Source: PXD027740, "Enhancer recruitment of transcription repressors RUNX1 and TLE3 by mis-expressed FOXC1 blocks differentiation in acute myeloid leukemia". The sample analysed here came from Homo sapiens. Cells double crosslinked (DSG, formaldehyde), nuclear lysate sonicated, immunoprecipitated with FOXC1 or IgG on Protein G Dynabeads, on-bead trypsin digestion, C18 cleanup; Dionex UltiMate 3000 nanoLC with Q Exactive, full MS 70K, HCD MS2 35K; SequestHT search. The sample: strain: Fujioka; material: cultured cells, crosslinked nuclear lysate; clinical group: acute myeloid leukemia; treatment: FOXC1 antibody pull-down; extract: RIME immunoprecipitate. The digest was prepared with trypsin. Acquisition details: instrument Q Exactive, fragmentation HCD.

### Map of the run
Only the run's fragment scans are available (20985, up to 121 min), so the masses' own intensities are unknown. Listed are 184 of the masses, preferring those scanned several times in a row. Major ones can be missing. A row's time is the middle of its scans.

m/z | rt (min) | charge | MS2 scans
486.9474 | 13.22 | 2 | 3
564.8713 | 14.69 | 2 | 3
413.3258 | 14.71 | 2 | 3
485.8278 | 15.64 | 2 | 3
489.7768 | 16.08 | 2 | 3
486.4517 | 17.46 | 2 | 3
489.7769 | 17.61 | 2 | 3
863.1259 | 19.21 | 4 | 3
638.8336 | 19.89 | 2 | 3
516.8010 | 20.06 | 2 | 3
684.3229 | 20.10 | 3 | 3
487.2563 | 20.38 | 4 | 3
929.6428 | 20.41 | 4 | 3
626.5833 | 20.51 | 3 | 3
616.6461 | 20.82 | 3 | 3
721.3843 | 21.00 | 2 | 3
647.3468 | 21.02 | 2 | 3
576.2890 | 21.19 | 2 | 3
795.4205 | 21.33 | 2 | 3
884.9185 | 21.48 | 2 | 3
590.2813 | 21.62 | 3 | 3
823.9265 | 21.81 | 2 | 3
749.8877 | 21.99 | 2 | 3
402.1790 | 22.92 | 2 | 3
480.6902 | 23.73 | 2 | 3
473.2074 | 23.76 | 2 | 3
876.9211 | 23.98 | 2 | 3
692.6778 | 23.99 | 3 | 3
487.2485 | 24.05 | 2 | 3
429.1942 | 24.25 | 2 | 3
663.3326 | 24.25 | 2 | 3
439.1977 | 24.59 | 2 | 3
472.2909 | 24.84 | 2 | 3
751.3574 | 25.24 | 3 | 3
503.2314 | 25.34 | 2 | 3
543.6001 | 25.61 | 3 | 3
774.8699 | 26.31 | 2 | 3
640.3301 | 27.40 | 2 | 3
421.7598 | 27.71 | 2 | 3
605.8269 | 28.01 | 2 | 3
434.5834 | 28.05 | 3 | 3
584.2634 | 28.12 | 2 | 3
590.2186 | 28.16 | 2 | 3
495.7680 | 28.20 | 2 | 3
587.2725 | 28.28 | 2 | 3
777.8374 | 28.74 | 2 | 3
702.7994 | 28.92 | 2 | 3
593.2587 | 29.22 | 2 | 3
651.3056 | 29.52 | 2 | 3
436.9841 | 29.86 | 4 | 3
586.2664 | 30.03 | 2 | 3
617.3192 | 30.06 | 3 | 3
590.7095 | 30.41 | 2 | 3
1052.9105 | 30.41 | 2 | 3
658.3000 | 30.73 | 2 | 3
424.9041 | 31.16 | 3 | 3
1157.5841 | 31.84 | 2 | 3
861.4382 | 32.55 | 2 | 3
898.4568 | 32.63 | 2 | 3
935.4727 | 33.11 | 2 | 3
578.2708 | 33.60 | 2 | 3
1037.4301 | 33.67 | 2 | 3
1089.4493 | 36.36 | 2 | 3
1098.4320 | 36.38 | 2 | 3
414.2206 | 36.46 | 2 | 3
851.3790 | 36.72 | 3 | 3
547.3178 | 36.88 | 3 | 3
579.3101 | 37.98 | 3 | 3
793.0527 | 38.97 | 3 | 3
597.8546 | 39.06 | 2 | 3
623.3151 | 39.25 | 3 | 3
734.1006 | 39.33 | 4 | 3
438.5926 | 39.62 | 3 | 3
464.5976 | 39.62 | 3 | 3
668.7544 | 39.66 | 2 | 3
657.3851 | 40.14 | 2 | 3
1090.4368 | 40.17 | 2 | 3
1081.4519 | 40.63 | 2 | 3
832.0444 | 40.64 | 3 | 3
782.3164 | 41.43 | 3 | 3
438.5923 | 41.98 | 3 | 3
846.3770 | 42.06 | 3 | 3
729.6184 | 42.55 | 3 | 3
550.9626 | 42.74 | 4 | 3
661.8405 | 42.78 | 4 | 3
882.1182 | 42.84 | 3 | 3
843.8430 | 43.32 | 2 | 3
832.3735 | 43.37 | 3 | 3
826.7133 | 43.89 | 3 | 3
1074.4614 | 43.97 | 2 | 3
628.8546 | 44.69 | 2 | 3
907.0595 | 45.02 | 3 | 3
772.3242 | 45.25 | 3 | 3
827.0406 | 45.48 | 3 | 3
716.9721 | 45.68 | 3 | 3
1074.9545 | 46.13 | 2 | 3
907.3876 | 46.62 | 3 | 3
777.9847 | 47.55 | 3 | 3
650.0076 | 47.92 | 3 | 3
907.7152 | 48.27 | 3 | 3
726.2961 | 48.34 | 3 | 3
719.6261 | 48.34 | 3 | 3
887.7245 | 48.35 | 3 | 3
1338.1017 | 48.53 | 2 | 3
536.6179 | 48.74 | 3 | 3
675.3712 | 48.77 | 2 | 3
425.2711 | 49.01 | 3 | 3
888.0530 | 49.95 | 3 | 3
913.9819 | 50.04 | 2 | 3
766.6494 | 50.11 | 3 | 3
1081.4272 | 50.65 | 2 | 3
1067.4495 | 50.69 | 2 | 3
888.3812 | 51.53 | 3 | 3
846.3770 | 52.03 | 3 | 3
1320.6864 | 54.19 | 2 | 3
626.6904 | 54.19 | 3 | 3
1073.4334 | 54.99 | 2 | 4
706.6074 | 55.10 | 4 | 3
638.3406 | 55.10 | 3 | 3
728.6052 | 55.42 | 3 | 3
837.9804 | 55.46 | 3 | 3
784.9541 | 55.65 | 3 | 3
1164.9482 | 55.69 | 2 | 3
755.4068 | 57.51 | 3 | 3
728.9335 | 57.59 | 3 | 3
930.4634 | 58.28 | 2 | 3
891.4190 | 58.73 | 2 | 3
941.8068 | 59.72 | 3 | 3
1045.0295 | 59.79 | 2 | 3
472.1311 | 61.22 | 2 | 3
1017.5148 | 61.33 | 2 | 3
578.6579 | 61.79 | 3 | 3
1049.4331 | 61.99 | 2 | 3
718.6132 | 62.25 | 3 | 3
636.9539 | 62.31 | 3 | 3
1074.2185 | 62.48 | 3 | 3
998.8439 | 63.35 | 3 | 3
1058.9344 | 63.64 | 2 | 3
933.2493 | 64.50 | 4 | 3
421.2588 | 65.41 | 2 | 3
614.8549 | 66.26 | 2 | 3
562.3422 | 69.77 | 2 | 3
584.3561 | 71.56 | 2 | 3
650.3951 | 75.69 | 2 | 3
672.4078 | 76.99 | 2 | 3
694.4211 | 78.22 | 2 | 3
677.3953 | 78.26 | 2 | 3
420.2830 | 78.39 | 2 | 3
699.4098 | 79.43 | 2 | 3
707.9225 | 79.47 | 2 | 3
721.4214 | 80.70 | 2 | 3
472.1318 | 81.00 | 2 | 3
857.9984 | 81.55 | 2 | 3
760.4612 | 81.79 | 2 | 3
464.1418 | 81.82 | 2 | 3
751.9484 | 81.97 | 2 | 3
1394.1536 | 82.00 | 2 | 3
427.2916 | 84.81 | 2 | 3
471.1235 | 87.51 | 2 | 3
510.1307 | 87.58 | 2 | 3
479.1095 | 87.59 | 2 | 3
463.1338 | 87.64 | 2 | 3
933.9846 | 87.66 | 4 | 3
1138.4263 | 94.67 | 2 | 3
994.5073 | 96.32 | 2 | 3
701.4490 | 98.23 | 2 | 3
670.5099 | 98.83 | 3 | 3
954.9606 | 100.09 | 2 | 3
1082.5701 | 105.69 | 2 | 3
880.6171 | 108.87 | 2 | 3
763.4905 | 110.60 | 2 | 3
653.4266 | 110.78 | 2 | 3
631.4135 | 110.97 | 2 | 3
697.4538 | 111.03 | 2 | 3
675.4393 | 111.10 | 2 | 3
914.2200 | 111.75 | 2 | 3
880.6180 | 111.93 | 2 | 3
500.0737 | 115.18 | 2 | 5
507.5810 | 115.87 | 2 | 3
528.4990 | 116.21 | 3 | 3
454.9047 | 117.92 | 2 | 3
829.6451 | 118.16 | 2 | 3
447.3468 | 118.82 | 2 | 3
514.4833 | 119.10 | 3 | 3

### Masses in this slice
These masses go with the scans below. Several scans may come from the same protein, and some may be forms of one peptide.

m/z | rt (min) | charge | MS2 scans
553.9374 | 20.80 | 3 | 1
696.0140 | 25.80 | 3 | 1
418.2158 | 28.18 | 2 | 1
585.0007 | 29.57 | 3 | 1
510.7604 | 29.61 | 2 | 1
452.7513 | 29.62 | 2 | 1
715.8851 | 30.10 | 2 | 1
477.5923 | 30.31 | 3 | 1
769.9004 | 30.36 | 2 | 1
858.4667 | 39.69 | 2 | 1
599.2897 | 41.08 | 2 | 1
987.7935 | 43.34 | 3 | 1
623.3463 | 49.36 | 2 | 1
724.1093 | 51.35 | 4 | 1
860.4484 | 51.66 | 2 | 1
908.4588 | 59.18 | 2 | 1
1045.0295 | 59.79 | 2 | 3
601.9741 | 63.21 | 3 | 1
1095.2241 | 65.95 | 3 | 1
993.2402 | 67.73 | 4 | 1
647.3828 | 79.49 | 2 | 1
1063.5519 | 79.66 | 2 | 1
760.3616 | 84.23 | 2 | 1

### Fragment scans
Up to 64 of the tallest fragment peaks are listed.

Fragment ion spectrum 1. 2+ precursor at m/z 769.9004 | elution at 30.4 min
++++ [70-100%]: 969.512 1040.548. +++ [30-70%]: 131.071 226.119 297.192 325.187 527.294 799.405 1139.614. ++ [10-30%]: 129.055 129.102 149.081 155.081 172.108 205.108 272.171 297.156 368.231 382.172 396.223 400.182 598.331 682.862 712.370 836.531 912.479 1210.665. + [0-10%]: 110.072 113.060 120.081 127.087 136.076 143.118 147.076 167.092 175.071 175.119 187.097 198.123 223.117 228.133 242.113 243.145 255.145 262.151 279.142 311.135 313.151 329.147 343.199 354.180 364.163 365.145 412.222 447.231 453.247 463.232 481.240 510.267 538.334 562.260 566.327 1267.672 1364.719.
Match: SSPGAVAGLSNAPGTPR
How sure: firm
Labelled peaks:
175.12 → y1
272.17 → y2
527.29 → y5
598.33 → y6
712.37 → y7
799.41 → y8
912.48 → y9
969.51 → y10
1040.55 → y11
1139.61 → y12
1210.67 → y13
1267.67 → y14
1364.72 → y15
682.86 → y15^2+
175.07 → b2
329.15 → b4
400.18 → b5
255.15 → y2-NH3
510.27 → y5-NH3
311.14 → b4-H2O
382.17 → b5-H2O
481.24 → b6-H2O
147.08 → a2
127.09 → int. PG-CO
155.08 → int. PG
226.12 → int. PGA
228.13 → int. GAV
242.11 → int. SPG
313.15 → int. SPGA
325.19 → int. PGAV
396.22 → int. PGAVA
453.25 → int. PGAVAG

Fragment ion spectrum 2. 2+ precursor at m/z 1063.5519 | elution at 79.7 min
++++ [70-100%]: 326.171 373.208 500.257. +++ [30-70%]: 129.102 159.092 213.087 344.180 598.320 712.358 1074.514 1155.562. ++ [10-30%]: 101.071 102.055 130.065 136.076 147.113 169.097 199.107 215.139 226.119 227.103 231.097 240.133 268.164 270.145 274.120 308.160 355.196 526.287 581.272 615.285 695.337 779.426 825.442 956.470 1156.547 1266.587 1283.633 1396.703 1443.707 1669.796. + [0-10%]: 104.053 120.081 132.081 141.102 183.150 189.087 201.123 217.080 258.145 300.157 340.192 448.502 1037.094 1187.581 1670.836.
Match: ETLISWLQAQMLNPQPEK
How sure: firm
Labelled peaks:
147.11 → y1
373.21 → y3
598.32 → y5
712.36 → y6
825.44 → y7
956.47 → y8
1155.56 → y10
1283.63 → y11
1396.70 → y12
231.10 → b2
344.18 → b3
129.10 → y1-H2O
258.15 → y2-H2O
355.20 → y3-H2O
695.34 → y6-NH3
213.09 → b2-H2O
326.17 → b3-H2O
526.29 → b5-H2O
102.06 → a1
199.11 → int. PE-CO
201.12 → int. IS
215.14 → int. TL
226.12 → int. PQ
227.10 → int. PE
274.12 → int. SW
101.07 → imm. Q
104.05 → imm. M
159.09 → imm. W

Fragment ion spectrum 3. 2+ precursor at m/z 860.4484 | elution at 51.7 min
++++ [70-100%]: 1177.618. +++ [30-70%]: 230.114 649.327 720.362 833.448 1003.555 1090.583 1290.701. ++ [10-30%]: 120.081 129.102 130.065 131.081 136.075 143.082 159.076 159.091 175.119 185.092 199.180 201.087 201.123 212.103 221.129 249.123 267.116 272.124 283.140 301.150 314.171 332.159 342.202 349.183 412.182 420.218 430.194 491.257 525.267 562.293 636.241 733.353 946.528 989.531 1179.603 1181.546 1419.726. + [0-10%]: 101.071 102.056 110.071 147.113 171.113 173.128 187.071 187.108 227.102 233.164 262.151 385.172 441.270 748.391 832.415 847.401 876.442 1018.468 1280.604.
Match: SAAAELSSGLLASAAASSR
How sure: firm
Labelled peaks:
175.12 → y1
262.15 → y2
349.18 → y3
420.22 → y4
491.26 → y5
562.29 → y6
649.33 → y7
720.36 → y8
833.45 → y9
946.53 → y10
1003.56 → y11
1090.58 → y12
1177.62 → y13
1290.70 → y14
159.08 → b2
230.11 → b3
301.15 → b4
430.19 → b5
332.16 → y3-NH3
212.10 → b3-H2O
283.14 → b4-H2O
412.18 → b5-H2O
525.27 → b6-H2O
131.08 → a2
143.08 → int. AA
171.11 → int. GL
173.13 → int. LS-CO
201.09 → int. AE
201.12 → int. LS
272.12 → int. AAE
314.17 → int. AEL
102.06 → imm. E

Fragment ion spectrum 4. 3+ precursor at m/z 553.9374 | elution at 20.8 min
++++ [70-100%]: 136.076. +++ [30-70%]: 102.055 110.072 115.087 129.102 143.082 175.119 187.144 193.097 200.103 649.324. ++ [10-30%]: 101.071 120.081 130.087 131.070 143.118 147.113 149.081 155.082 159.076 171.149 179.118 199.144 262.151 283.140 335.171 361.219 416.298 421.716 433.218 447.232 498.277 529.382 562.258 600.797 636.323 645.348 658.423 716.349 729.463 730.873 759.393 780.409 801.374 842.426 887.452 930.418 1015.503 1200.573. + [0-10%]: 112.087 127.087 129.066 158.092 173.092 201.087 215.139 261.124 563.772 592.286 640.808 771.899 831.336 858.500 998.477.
Match: AAGYPGQQQNFHSVR
How sure: firm
Labelled peaks:
175.12 → y1
361.22 → y3
498.28 → y4
645.35 → y5
759.39 → y6
887.45 → y7
1015.50 → y8
600.80 → y10^2+
649.32 → y11^2+
143.08 → b2
200.10 → b3
158.09 → y1-NH3
998.48 → y8-NH3
563.77 → y9-NH3^2+
592.29 → y10-NH3^2+
640.81 → y11-NH3^2+
115.09 → a2
283.14 → int. PGQ
101.07 → imm. Q
110.07 → imm. H
112.09 → imm. R-NH3
120.08 → imm. F
136.08 → imm. Y

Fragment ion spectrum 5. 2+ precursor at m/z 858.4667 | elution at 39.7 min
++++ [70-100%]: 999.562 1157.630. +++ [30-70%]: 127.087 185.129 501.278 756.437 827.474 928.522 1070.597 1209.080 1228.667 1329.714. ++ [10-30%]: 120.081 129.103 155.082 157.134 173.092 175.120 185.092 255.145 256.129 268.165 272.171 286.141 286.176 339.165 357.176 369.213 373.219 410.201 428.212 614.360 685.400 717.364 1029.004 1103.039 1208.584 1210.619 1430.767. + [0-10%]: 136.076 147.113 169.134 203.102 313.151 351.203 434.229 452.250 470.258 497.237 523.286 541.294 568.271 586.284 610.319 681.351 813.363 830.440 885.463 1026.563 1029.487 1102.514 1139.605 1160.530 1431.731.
Match: IATTTASAATAAAIGATPR
How sure: firm
Labelled peaks:
175.12 → y1
272.17 → y2
373.22 → y3
501.28 → y5
614.36 → y6
685.40 → y7
756.44 → y8
827.47 → y9
928.52 → y10
999.56 → y11
1070.60 → y12
1157.63 → y13
1228.67 → y14
1329.71 → y15
1430.77 → y16
185.13 → b2
286.18 → b3
255.15 → y2-NH3
268.17 → b3-H2O
369.21 → b4-H2O
470.26 → b5-H2O
541.29 → b6-H2O
157.13 → a2
155.08 → int. AT-H2O
173.09 → int. AT
185.09 → int. TT-H2O
203.10 → int. TT

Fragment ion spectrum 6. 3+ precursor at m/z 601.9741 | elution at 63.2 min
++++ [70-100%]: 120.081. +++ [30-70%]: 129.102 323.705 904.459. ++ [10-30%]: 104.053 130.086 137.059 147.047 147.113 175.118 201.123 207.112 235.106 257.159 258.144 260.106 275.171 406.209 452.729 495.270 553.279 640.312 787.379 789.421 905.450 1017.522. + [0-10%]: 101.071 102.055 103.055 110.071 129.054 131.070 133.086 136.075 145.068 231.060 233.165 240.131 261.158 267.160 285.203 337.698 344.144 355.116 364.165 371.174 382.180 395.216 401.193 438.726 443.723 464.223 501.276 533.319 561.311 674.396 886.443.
Match: RKEFLDDLFSFMQK
How sure: firm
Labelled peaks:
147.11 → y1
275.17 → y2
406.21 → y3
553.28 → y4
640.31 → y5
787.38 → y6
285.20 → b2
561.31 → b4
674.40 → b5
337.70 → b5^2+
789.42 → b6
395.22 → b6^2+
904.46 → b7
452.73 → b7^2+
1017.52 → b8
129.10 → y1-H2O
130.09 → y1-NH3
257.16 → y2-H2O
258.14 → y2-NH3
886.44 → b7-H2O
443.72 → b7-H2O^2+
533.32 → a4
207.11 → int. FS-CO
231.06 → int. DD
233.17 → int. FL-CO
235.11 → int. FS
260.11 → int. MQ
261.16 → int. FL
344.14 → int. LDD
101.07 → imm. Q
102.06 → imm. E
104.05 → imm. M
120.08 → imm. F

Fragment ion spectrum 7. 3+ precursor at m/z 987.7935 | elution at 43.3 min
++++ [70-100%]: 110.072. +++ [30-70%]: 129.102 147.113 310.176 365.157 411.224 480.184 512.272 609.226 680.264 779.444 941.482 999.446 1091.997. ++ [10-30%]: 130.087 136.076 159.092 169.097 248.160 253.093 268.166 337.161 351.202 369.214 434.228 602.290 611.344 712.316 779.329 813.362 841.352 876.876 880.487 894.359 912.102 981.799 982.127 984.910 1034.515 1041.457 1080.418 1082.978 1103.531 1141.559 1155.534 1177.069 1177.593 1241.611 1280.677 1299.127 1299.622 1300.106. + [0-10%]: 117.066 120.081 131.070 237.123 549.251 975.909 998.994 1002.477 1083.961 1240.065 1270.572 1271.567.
Match: unknown

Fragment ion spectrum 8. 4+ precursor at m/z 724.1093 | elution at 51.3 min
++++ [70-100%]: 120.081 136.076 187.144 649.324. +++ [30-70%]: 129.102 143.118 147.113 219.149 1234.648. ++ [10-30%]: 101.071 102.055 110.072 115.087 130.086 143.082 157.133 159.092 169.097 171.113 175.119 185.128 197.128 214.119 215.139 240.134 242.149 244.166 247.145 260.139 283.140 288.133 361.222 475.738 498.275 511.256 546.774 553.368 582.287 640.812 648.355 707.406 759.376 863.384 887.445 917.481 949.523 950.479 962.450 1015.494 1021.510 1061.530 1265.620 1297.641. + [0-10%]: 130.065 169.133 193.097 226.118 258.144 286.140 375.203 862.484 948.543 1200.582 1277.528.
Relative to scan 4, the neutral mass is about 1233.62 Da heavier. Recurring here: scan 4's y1, y3, y4, y6, y7, y8 and y11^2+.
Match: GGDLGHLASAAAAAAAAGYPGQQQNFHSVR
How sure: good
Labelled peaks:
175.12 → y1
361.22 → y3
498.28 → y4
759.38 → y6
887.45 → y7
1015.49 → y8
1200.58 → y10
1297.64 → y11
649.32 → y11^2+
950.48 → b11
475.74 → b11^2+
1021.51 → b12
511.26 → b12^2+
546.77 → b13^2+
582.29 → b14^2+
640.81 → y11-NH3^2+
214.12 → int. AAA
283.14 → int. PGQ
286.14 → int. GDL
101.07 → imm. Q
110.07 → imm. H
120.08 → imm. F
136.08 → imm. Y

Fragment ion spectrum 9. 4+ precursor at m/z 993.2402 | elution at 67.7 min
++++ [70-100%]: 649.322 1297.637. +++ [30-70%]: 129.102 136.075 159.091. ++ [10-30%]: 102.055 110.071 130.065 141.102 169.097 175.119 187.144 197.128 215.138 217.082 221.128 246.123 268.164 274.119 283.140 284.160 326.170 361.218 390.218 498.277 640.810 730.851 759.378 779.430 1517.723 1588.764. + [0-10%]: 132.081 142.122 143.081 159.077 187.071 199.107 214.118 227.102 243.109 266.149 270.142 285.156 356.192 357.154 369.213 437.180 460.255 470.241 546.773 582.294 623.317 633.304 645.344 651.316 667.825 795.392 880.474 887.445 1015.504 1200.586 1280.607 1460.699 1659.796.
Relative to scan 8, the neutral mass is about 1076.52 Da heavier. Recurring here: that scan's y1, y3, y4, y7, y8, y10, y11 and y11^2+.
Match: LTSWYLNQAGGDLGHLASAAAAAAAAGYPGQQQNFHSVR
How sure: good
Labelled peaks:
175.12 → y1
361.22 → y3
498.28 → y4
645.34 → y5
887.45 → y7
1015.50 → y8
1200.59 → y10
1297.64 → y11
649.32 → y11^2+
1460.70 → y12
730.85 → y12^2+
1517.72 → y13
1588.76 → y14
1659.80 → y15
215.14 → b2
651.32 → b5
1280.61 → y11-NH3
640.81 → y11-NH3^2+
197.13 → b2-H2O
284.16 → b3-H2O
470.24 → b4-H2O
633.30 → b5-H2O
187.14 → a2
623.32 → a5
143.08 → int. AA
159.08 → int. AS
214.12 → int. AAA
243.11 → int. NQ
246.12 → int. SW-CO
274.12 → int. SW
283.14 → int. PGQ
285.16 → int. AAAA
356.19 → int. LNQ
437.18 → int. SWY
110.07 → imm. H
136.08 → imm. Y
159.09 → imm. W

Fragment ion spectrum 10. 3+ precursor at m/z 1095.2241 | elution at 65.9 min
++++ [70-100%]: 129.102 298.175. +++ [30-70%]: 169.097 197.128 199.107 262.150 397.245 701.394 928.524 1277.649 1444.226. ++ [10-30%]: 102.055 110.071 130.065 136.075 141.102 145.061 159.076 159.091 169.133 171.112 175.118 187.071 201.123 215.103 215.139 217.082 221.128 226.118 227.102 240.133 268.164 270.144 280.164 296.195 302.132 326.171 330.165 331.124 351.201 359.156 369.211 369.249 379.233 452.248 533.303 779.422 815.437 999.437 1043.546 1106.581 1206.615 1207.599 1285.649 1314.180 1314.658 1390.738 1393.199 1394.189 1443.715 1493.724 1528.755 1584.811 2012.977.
Match: TPVVTGTGPNFSLGELQGHLAYDLNPASTGLR isolated at M+1
How sure: tentative
Other candidates: TPVVTGTGPN[+0.9840]FSLGELQGHLAYDLNPASTGLR (speculative)
Labelled peaks, assuming the first:
175.12 → y1
533.30 → y5
701.39 → y7
351.20 → y7^2+
815.44 → y8
928.52 → y9
1043.55 → y10
1206.62 → y11
1277.65 → y12
1390.74 → y13
1584.81 → y15
1106.58 → y21^2+
1285.65 → y24^2+
1314.18 → y25^2+
1393.20 → y27^2+
1443.72 → y28^2+
199.11 → b2
298.18 → b3
397.25 → b4
280.16 → b3-H2O
379.23 → b4-H2O
171.11 → a2
369.25 → a4
141.10 → int. PA-CO
159.08 → int. TG
169.10 → int. PA
169.13 → int. PV-CO
187.07 → int. GE
197.13 → int. PV
201.12 → int. VT
296.20 → int. PVV
102.06 → imm. E
110.07 → imm. H
136.08 → imm. Y
1444.23 → y28^2+ isotope

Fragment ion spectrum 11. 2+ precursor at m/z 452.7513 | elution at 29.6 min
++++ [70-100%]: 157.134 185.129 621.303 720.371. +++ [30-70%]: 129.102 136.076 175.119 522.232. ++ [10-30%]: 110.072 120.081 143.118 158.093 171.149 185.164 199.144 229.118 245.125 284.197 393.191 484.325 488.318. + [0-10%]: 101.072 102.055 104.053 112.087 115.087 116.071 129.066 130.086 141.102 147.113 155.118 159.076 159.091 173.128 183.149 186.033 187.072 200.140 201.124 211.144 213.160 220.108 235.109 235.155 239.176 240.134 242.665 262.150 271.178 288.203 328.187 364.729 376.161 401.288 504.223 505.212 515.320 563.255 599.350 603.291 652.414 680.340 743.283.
Match: ALVVEMSR
How sure: firm
Labelled peaks:
175.12 → y1
262.15 → y2
393.19 → y3
522.23 → y4
621.30 → y5
720.37 → y6
185.13 → b2
284.20 → b3
158.09 → y1-NH3
245.13 → y2-NH3
376.16 → y3-NH3
504.22 → y4-H2O
505.21 → y4-NH3
603.29 → y5-H2O
157.13 → a2
171.15 → int. VV-CO
185.16 → int. LV-CO
199.14 → int. VV
201.12 → int. VE-CO
213.16 → int. LV
229.12 → int. VE
328.19 → int. VVE
102.06 → imm. E
104.05 → imm. M
112.09 → imm. R-NH3

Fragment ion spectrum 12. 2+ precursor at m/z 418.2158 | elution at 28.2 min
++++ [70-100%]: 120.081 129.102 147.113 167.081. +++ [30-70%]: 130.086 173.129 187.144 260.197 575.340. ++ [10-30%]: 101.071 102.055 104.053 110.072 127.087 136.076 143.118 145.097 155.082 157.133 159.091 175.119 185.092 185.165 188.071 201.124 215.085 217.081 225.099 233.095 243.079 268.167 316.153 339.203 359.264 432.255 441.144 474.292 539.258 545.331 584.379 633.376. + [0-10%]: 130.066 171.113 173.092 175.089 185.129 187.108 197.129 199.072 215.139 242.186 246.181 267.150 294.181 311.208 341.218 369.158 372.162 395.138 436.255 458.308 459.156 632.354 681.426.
Match: EMTDVLK
How sure: firm
Labelled peaks:
147.11 → y1
260.20 → y2
359.26 → y3
474.29 → y4
575.34 → y5
129.10 → y1-H2O
130.09 → y1-NH3
242.19 → y2-H2O
243.08 → b2-H2O
459.16 → b4-H2O
102.06 → a1
233.10 → a2
316.15 → int. TDV
104.05 → imm. M

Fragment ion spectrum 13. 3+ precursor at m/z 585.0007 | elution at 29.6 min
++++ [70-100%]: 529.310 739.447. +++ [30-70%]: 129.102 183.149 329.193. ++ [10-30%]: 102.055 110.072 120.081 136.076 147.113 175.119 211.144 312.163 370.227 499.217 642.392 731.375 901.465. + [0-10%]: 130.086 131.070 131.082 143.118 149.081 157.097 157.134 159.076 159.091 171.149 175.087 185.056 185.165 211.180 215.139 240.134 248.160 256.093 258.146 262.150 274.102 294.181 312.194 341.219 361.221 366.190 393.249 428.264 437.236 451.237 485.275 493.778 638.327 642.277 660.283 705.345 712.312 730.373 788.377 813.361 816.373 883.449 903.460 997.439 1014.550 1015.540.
Match: IKKEEDSAIPITVPGR
How sure: good
Labelled peaks:
175.12 → y1
329.19 → y3
428.26 → y4
529.31 → y5
642.39 → y6
739.45 → y7
370.23 → y7^2+
901.47 → b8
451.24 → b8^2+
1014.55 → b9
312.16 → y3-NH3
361.22 → y7-H2O^2+
883.45 → b8-H2O
131.08 → int. SA-CO
159.08 → int. SA
183.15 → int. IP-CO
211.14 → int. IP
215.14 → int. IT
240.13 → int. KE-H2O
256.09 → int. DSA-H2O
258.15 → int. KE
274.10 → int. DSA
294.18 → int. PIT-H2O
312.19 → int. PIT
102.06 → imm. E

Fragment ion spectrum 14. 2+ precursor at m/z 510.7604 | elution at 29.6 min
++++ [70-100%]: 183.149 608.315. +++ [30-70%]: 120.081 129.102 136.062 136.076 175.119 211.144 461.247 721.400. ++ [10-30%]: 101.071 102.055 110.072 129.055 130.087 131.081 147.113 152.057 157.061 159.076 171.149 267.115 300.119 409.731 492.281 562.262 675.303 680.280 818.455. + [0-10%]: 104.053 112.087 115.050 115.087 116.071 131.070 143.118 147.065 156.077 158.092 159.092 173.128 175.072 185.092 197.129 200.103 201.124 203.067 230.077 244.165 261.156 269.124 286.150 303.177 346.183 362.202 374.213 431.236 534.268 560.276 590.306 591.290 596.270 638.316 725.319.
Match: SDPLFSAQR
How sure: firm
Labelled peaks:
175.12 → y1
303.18 → y2
374.21 → y3
461.25 → y4
608.32 → y5
721.40 → y6
818.46 → y7
409.73 → y7^2+
203.07 → b2
300.12 → b3
560.28 → b5
158.09 → y1-NH3
286.15 → y2-NH3
590.31 → y5-H2O
591.29 → y5-NH3
175.07 → a2
101.07 → imm. Q
112.09 → imm. R-NH3
120.08 → imm. F

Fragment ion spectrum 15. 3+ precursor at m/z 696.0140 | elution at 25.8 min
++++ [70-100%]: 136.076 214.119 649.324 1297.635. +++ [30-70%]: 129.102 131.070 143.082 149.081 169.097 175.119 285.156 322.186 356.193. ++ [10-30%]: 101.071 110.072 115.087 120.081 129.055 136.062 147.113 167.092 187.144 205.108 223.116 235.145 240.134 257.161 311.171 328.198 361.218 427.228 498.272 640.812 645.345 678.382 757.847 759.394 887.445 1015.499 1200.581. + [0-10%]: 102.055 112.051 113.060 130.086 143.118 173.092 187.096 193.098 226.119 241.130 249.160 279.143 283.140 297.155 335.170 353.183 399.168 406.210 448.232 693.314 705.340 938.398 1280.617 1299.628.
Against scan 4, this peptide measures about 426.23 Da heavier. Shared peaks include that scan's b2, y1, y3, y5, y6, y7, y8 and y11^2+.
Match: AAAAAAAAGYPGQQQNFHSVR
How sure: firm
Labelled peaks:
175.12 → y1
361.22 → y3
645.35 → y5
759.39 → y6
887.45 → y7
1015.50 → y8
1200.58 → y10
1297.64 → y11
649.32 → y11^2+
143.08 → b2
214.12 → b3
285.16 → b4
356.19 → b5
427.23 → b6
498.27 → b7
257.16 → y2-NH3
241.13 → y4-NH3^2+
1280.62 → y11-NH3
640.81 → y11-NH3^2+
115.09 → a2
328.20 → a5
283.14 → int. PGQ
101.07 → imm. Q
110.07 → imm. H
120.08 → imm. F
136.08 → imm. Y

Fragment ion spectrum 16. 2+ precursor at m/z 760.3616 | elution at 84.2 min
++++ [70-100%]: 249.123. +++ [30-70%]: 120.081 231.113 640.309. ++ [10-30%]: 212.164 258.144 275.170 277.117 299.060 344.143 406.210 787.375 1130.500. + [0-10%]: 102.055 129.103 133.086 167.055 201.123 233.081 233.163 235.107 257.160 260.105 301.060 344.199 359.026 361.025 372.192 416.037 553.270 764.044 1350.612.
Against scan 6, this peptide measures about 284.19 Da lighter. The peaks in common include scan 6's y2, y3, y5 and y6. Moved by the same mass: that scan's b4 to 277.12 (b2 here).
Match: EFLDDLFSFMQK
How sure: firm
Labelled peaks:
275.17 → y2
406.21 → y3
640.31 → y5
787.38 → y6
277.12 → b2
129.10 → y1-H2O
257.16 → y2-H2O
258.14 → y2-NH3
372.19 → b3-H2O
102.06 → a1
249.12 → a2
235.11 → int. FS
260.11 → int. MQ
344.14 → int. LDD
120.08 → imm. F

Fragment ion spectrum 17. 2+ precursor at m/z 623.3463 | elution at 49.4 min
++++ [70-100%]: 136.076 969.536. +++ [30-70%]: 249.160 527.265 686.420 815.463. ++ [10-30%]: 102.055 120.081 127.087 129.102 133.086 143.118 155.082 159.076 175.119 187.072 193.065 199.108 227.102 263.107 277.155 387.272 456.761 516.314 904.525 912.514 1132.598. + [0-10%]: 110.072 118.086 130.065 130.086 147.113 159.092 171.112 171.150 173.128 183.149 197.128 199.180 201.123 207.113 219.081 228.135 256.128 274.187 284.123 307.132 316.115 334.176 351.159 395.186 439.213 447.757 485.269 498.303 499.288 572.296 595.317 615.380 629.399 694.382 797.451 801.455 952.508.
Match: LYGPEGLELVR
How sure: firm
Labelled peaks:
175.12 → y1
274.19 → y2
387.27 → y3
516.31 → y4
629.40 → y5
686.42 → y6
815.46 → y7
912.51 → y8
456.76 → y8^2+
969.54 → y9
485.27 → y9^2+
1132.60 → y10
277.16 → b2
334.18 → b3
498.30 → y4-H2O
499.29 → y4-NH3
797.45 → y7-H2O
447.76 → y8-H2O^2+
952.51 → y9-NH3
249.16 → a2
127.09 → int. GP-CO
143.12 → int. GL-CO
155.08 → int. GP
159.08 → int. EG-CO
171.11 → int. GL
187.07 → int. EG
199.11 → int. PE-CO
227.10 → int. PE
284.12 → int. GPE
102.06 → imm. E
136.08 → imm. Y

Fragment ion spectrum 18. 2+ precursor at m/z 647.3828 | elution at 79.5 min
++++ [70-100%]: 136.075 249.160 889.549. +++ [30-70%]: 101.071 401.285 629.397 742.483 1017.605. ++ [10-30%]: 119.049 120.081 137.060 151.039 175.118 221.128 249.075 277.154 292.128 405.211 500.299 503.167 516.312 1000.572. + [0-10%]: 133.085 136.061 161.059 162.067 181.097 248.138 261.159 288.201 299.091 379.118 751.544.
Match: LYQFLLDLLR
How sure: firm
Labelled peaks:
175.12 → y1
288.20 → y2
401.29 → y3
516.31 → y4
629.40 → y5
742.48 → y6
889.55 → y7
1017.61 → y8
277.15 → b2
405.21 → b3
1000.57 → y8-NH3
500.30 → y8-H2O^2+
249.16 → a2
261.16 → int. FL
292.13 → int. YQ
101.07 → imm. Q
120.08 → imm. F
136.08 → imm. Y

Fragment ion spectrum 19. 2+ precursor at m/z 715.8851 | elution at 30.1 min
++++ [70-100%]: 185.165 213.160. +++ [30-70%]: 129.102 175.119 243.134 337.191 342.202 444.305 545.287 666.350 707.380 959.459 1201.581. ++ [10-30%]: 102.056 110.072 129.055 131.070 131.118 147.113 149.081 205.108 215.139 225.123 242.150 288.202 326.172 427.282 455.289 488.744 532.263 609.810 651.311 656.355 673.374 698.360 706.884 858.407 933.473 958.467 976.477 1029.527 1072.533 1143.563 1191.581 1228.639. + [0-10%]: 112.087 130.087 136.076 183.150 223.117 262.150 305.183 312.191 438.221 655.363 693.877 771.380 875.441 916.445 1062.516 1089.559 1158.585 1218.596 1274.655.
Match: VLELTSDNDRLR
How sure: firm
Labelled peaks:
175.12 → y1
288.20 → y2
444.31 → y3
673.37 → y5
875.44 → y7
438.22 → y7^2+
976.48 → y8
488.74 → y8^2+
1089.56 → y9
545.29 → y9^2+
609.81 → y10^2+
666.35 → y11^2+
213.16 → b2
342.20 → b3
455.29 → b4
1143.56 → b10
427.28 → y3-NH3
655.36 → y5-H2O
771.38 → y6-NH3
858.41 → y7-NH3
958.47 → y8-H2O
959.46 → y8-NH3
1072.53 → y9-NH3
1201.58 → y10-NH3
185.17 → a2
706.88 → precursor-H2O^2+
215.14 → int. LT
225.12 → int. LE-H2O
243.13 → int. LE
102.06 → imm. E
112.09 → imm. R-NH3
707.38 → precursor-H2O^2+ isotope

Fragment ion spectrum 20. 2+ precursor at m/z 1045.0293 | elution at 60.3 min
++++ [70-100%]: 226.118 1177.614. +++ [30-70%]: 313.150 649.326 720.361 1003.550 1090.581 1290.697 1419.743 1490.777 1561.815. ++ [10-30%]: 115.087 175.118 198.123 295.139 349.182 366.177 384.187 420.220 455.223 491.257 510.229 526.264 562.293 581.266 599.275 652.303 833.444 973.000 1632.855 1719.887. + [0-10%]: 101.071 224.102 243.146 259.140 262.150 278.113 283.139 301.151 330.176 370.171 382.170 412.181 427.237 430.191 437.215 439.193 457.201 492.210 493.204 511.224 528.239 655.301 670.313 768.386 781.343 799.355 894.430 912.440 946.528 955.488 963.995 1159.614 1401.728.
Relative to scan 3, this peptide measures about 369.16 Da heavier. Shared peaks include scan 3's y7, y8, y9, y10, y11, y12, y13 and y14. Moved by the same mass: that scan's b2 to 528.24 (b6 here), b3 to 599.28 (b7 here), b4 to 670.31 (b8 here), b5 to 799.36 (b9 here).
Match: GSPQSAAAELSSGLLASAAASSR
How sure: firm
Labelled peaks:
175.12 → y1
262.15 → y2
349.18 → y3
420.22 → y4
491.26 → y5
562.29 → y6
649.33 → y7
720.36 → y8
833.44 → y9
946.53 → y10
1003.55 → y11
1090.58 → y12
1177.61 → y13
1290.70 → y14
1419.74 → y15
1490.78 → y16
1561.82 → y17
1632.86 → y18
1719.89 → y19
973.00 → y21^2+
370.17 → b4
457.20 → b5
528.24 → b6
599.28 → b7
670.31 → b8
799.36 → b9
912.44 → b10
1401.73 → y15-H2O
964.00 → y21-H2O^2+
224.10 → b3-H2O
439.19 → b5-H2O
510.23 → b6-H2O
581.27 → b7-H2O
652.30 → b8-H2O
781.34 → b9-H2O
894.43 → b10-H2O
198.12 → int. PQ-CO
226.12 → int. PQ
295.14 → int. SPQ-H2O
301.15 → int. SAAA
313.15 → int. SPQ
384.19 → int. PQSA
455.22 → int. PQSAA
526.26 → int. PQSAAA
101.07 → imm. Q

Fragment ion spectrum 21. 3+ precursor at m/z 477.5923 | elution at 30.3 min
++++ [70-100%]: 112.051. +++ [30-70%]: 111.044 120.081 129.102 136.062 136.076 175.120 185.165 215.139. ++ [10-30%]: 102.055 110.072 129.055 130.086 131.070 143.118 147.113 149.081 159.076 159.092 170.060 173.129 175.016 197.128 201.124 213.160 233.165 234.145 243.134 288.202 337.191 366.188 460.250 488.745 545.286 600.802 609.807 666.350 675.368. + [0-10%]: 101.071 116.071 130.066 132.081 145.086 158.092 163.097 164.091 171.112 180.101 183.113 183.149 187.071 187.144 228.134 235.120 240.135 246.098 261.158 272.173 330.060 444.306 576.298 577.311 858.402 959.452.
The same neutral mass as scan 19, in a different charge state and at about the same time. The peaks in common include that scan's b2, y1, y2, y3, y8^2+, y9^2+, y10^2+ and y11^2+.
Match: VLELTSDNDRLR
How sure: firm
Labelled peaks:
175.12 → y1
288.20 → y2
444.31 → y3
337.19 → y5^2+
488.75 → y8^2+
545.29 → y9^2+
609.81 → y10^2+
666.35 → y11^2+
213.16 → b2
158.09 → y1-NH3
858.40 → y7-NH3
959.45 → y8-NH3
600.80 → y10-H2O^2+
185.17 → a2
102.06 → imm. E

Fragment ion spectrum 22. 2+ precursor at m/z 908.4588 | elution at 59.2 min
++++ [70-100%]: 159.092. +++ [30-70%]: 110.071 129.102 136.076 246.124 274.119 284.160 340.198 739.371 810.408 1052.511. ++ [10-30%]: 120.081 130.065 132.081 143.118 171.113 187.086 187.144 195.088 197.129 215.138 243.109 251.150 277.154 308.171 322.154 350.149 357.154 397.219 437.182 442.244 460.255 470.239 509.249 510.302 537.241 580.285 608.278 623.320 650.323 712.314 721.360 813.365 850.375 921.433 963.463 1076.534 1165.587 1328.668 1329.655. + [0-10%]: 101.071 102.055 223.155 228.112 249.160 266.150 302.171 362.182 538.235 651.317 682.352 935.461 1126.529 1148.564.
Match: LTSWYLNQAGGDLGHLA
How sure: firm
Labelled peaks:
340.20 → y3
397.22 → y4
510.30 → y5
682.35 → y7
739.37 → y8
810.41 → y9
1052.51 → y11
1165.59 → y12
1328.67 → y13
215.14 → b2
302.17 → b3
651.32 → b5
721.36 → y8-H2O
1148.56 → y12-NH3
197.13 → b2-H2O
284.16 → b3-H2O
470.24 → b4-H2O
187.14 → a2
623.32 → a5
143.12 → int. LG-CO
171.11 → int. LG
195.09 → int. GH
223.16 → int. HL-CO
243.11 → int. NQ
246.12 → int. SW-CO
249.16 → int. YL-CO
251.15 → int. HL
274.12 → int. SW
277.15 → int. YL
308.17 → int. LGH
322.15 → int. WY-CO
350.15 → int. WY
437.18 → int. SWY
101.07 → imm. Q
110.07 → imm. H
136.08 → imm. Y
159.09 → imm. W

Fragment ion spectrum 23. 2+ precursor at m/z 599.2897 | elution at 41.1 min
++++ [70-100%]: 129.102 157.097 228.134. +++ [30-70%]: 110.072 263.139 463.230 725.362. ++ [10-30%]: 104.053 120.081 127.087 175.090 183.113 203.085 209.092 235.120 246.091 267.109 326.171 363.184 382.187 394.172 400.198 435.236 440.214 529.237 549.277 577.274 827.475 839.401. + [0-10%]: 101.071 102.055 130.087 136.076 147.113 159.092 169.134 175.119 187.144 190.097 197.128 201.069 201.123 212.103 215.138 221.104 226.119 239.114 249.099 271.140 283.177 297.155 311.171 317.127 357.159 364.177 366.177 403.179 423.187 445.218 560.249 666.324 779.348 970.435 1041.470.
Match: GVAMNPVEHPF
How sure: firm
Labelled peaks:
263.14 → y2
400.20 → y3
529.24 → y4
725.36 → y6
363.18 → y6^2+
839.40 → y7
157.10 → b2
228.13 → b3
382.19 → y3-H2O
129.10 → a2
169.13 → int. PV-CO
175.09 → int. AM-CO
197.13 → int. PV
203.09 → int. AM
212.10 → int. NP
235.12 → int. HP
239.11 → int. EH-CO
246.09 → int. MN
249.10 → int. EH-H2O
267.11 → int. EH
311.17 → int. NPV
317.13 → int. AMN
326.17 → int. PVE
366.18 → int. VEH
440.21 → int. NPVE
463.23 → int. PVEH
102.06 → imm. E
104.05 → imm. M
110.07 → imm. H
120.08 → imm. F

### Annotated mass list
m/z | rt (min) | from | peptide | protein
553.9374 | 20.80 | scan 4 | AAGYPGQQQNFHSVR | FOXC1
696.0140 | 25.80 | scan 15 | AAAAAAAAGYPGQQQNFHSVR | FOXC1
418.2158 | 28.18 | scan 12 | EMTDVLK | SUPT5H
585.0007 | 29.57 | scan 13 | IKKEEDSAIPITVPGR | ARID3A
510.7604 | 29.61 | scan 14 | SDPLFSAQR | ASH2L
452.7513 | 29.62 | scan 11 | ALVVEMSR | RBM14
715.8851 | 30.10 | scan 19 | VLELTSDNDRLR | CEBPA
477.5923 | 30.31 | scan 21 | VLELTSDNDRLR | CEBPA
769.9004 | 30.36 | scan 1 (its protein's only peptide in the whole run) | SSPGAVAGLSNAPGTPR | SSBP4 (rests on one peptide)
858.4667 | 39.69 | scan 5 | IATTTASAATAAAIGATPR | NUMA1
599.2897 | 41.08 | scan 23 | GVAMNPVEHPF | RPL8
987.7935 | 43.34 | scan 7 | unlabelled | -
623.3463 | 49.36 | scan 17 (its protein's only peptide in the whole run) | LYGPEGLELVR | IRF8 (rests on one peptide)
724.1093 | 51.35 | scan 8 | GGDLGHLASAAAAAAAAGYPGQQQNFHSVR | FOXC1
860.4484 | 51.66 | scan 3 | SAAAELSSGLLASAAASSR | FOXC1
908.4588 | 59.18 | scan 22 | LTSWYLNQAGGDLGHLA | FOXC1
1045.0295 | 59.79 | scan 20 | GSPQSAAAELSSGLLASAAASSR | FOXC1
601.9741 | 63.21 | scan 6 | RKEFLDDLFSFMQK | ARID3A (or a close relative)
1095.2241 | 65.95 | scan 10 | TPVVTGTGPNFSLGELQGHLAYDLNPASTGLR isolated at M+1 (uncertain) | NFIC (or a close relative), if the peptide is right
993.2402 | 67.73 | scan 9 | LTSWYLNQAGGDLGHLASAAAAAAAAGYPGQQQNFHSVR | FOXC1
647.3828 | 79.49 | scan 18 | LYQFLLDLLR | SPI1
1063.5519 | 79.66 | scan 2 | ETLISWLQAQMLNPQPEK | XPOT
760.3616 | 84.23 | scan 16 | EFLDDLFSFMQK | ARID3A (or a close relative)

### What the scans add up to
- Scans 3, 4, 8, 9, 15, 20 and 22: 7 peptides of Forkhead box protein C1 (FOXC1, Q12948). These scans cover residues 319-341 and 470-508 of its 553 residues.
- Scans 6, 13 and 16: 3 peptides of AT-rich interactive domain-containing protein 3A (ARID3A, Q99856). These scans cover residues 241-254 and 397-412 of its 593 residues. 2 of the peptides could also come from a close relative.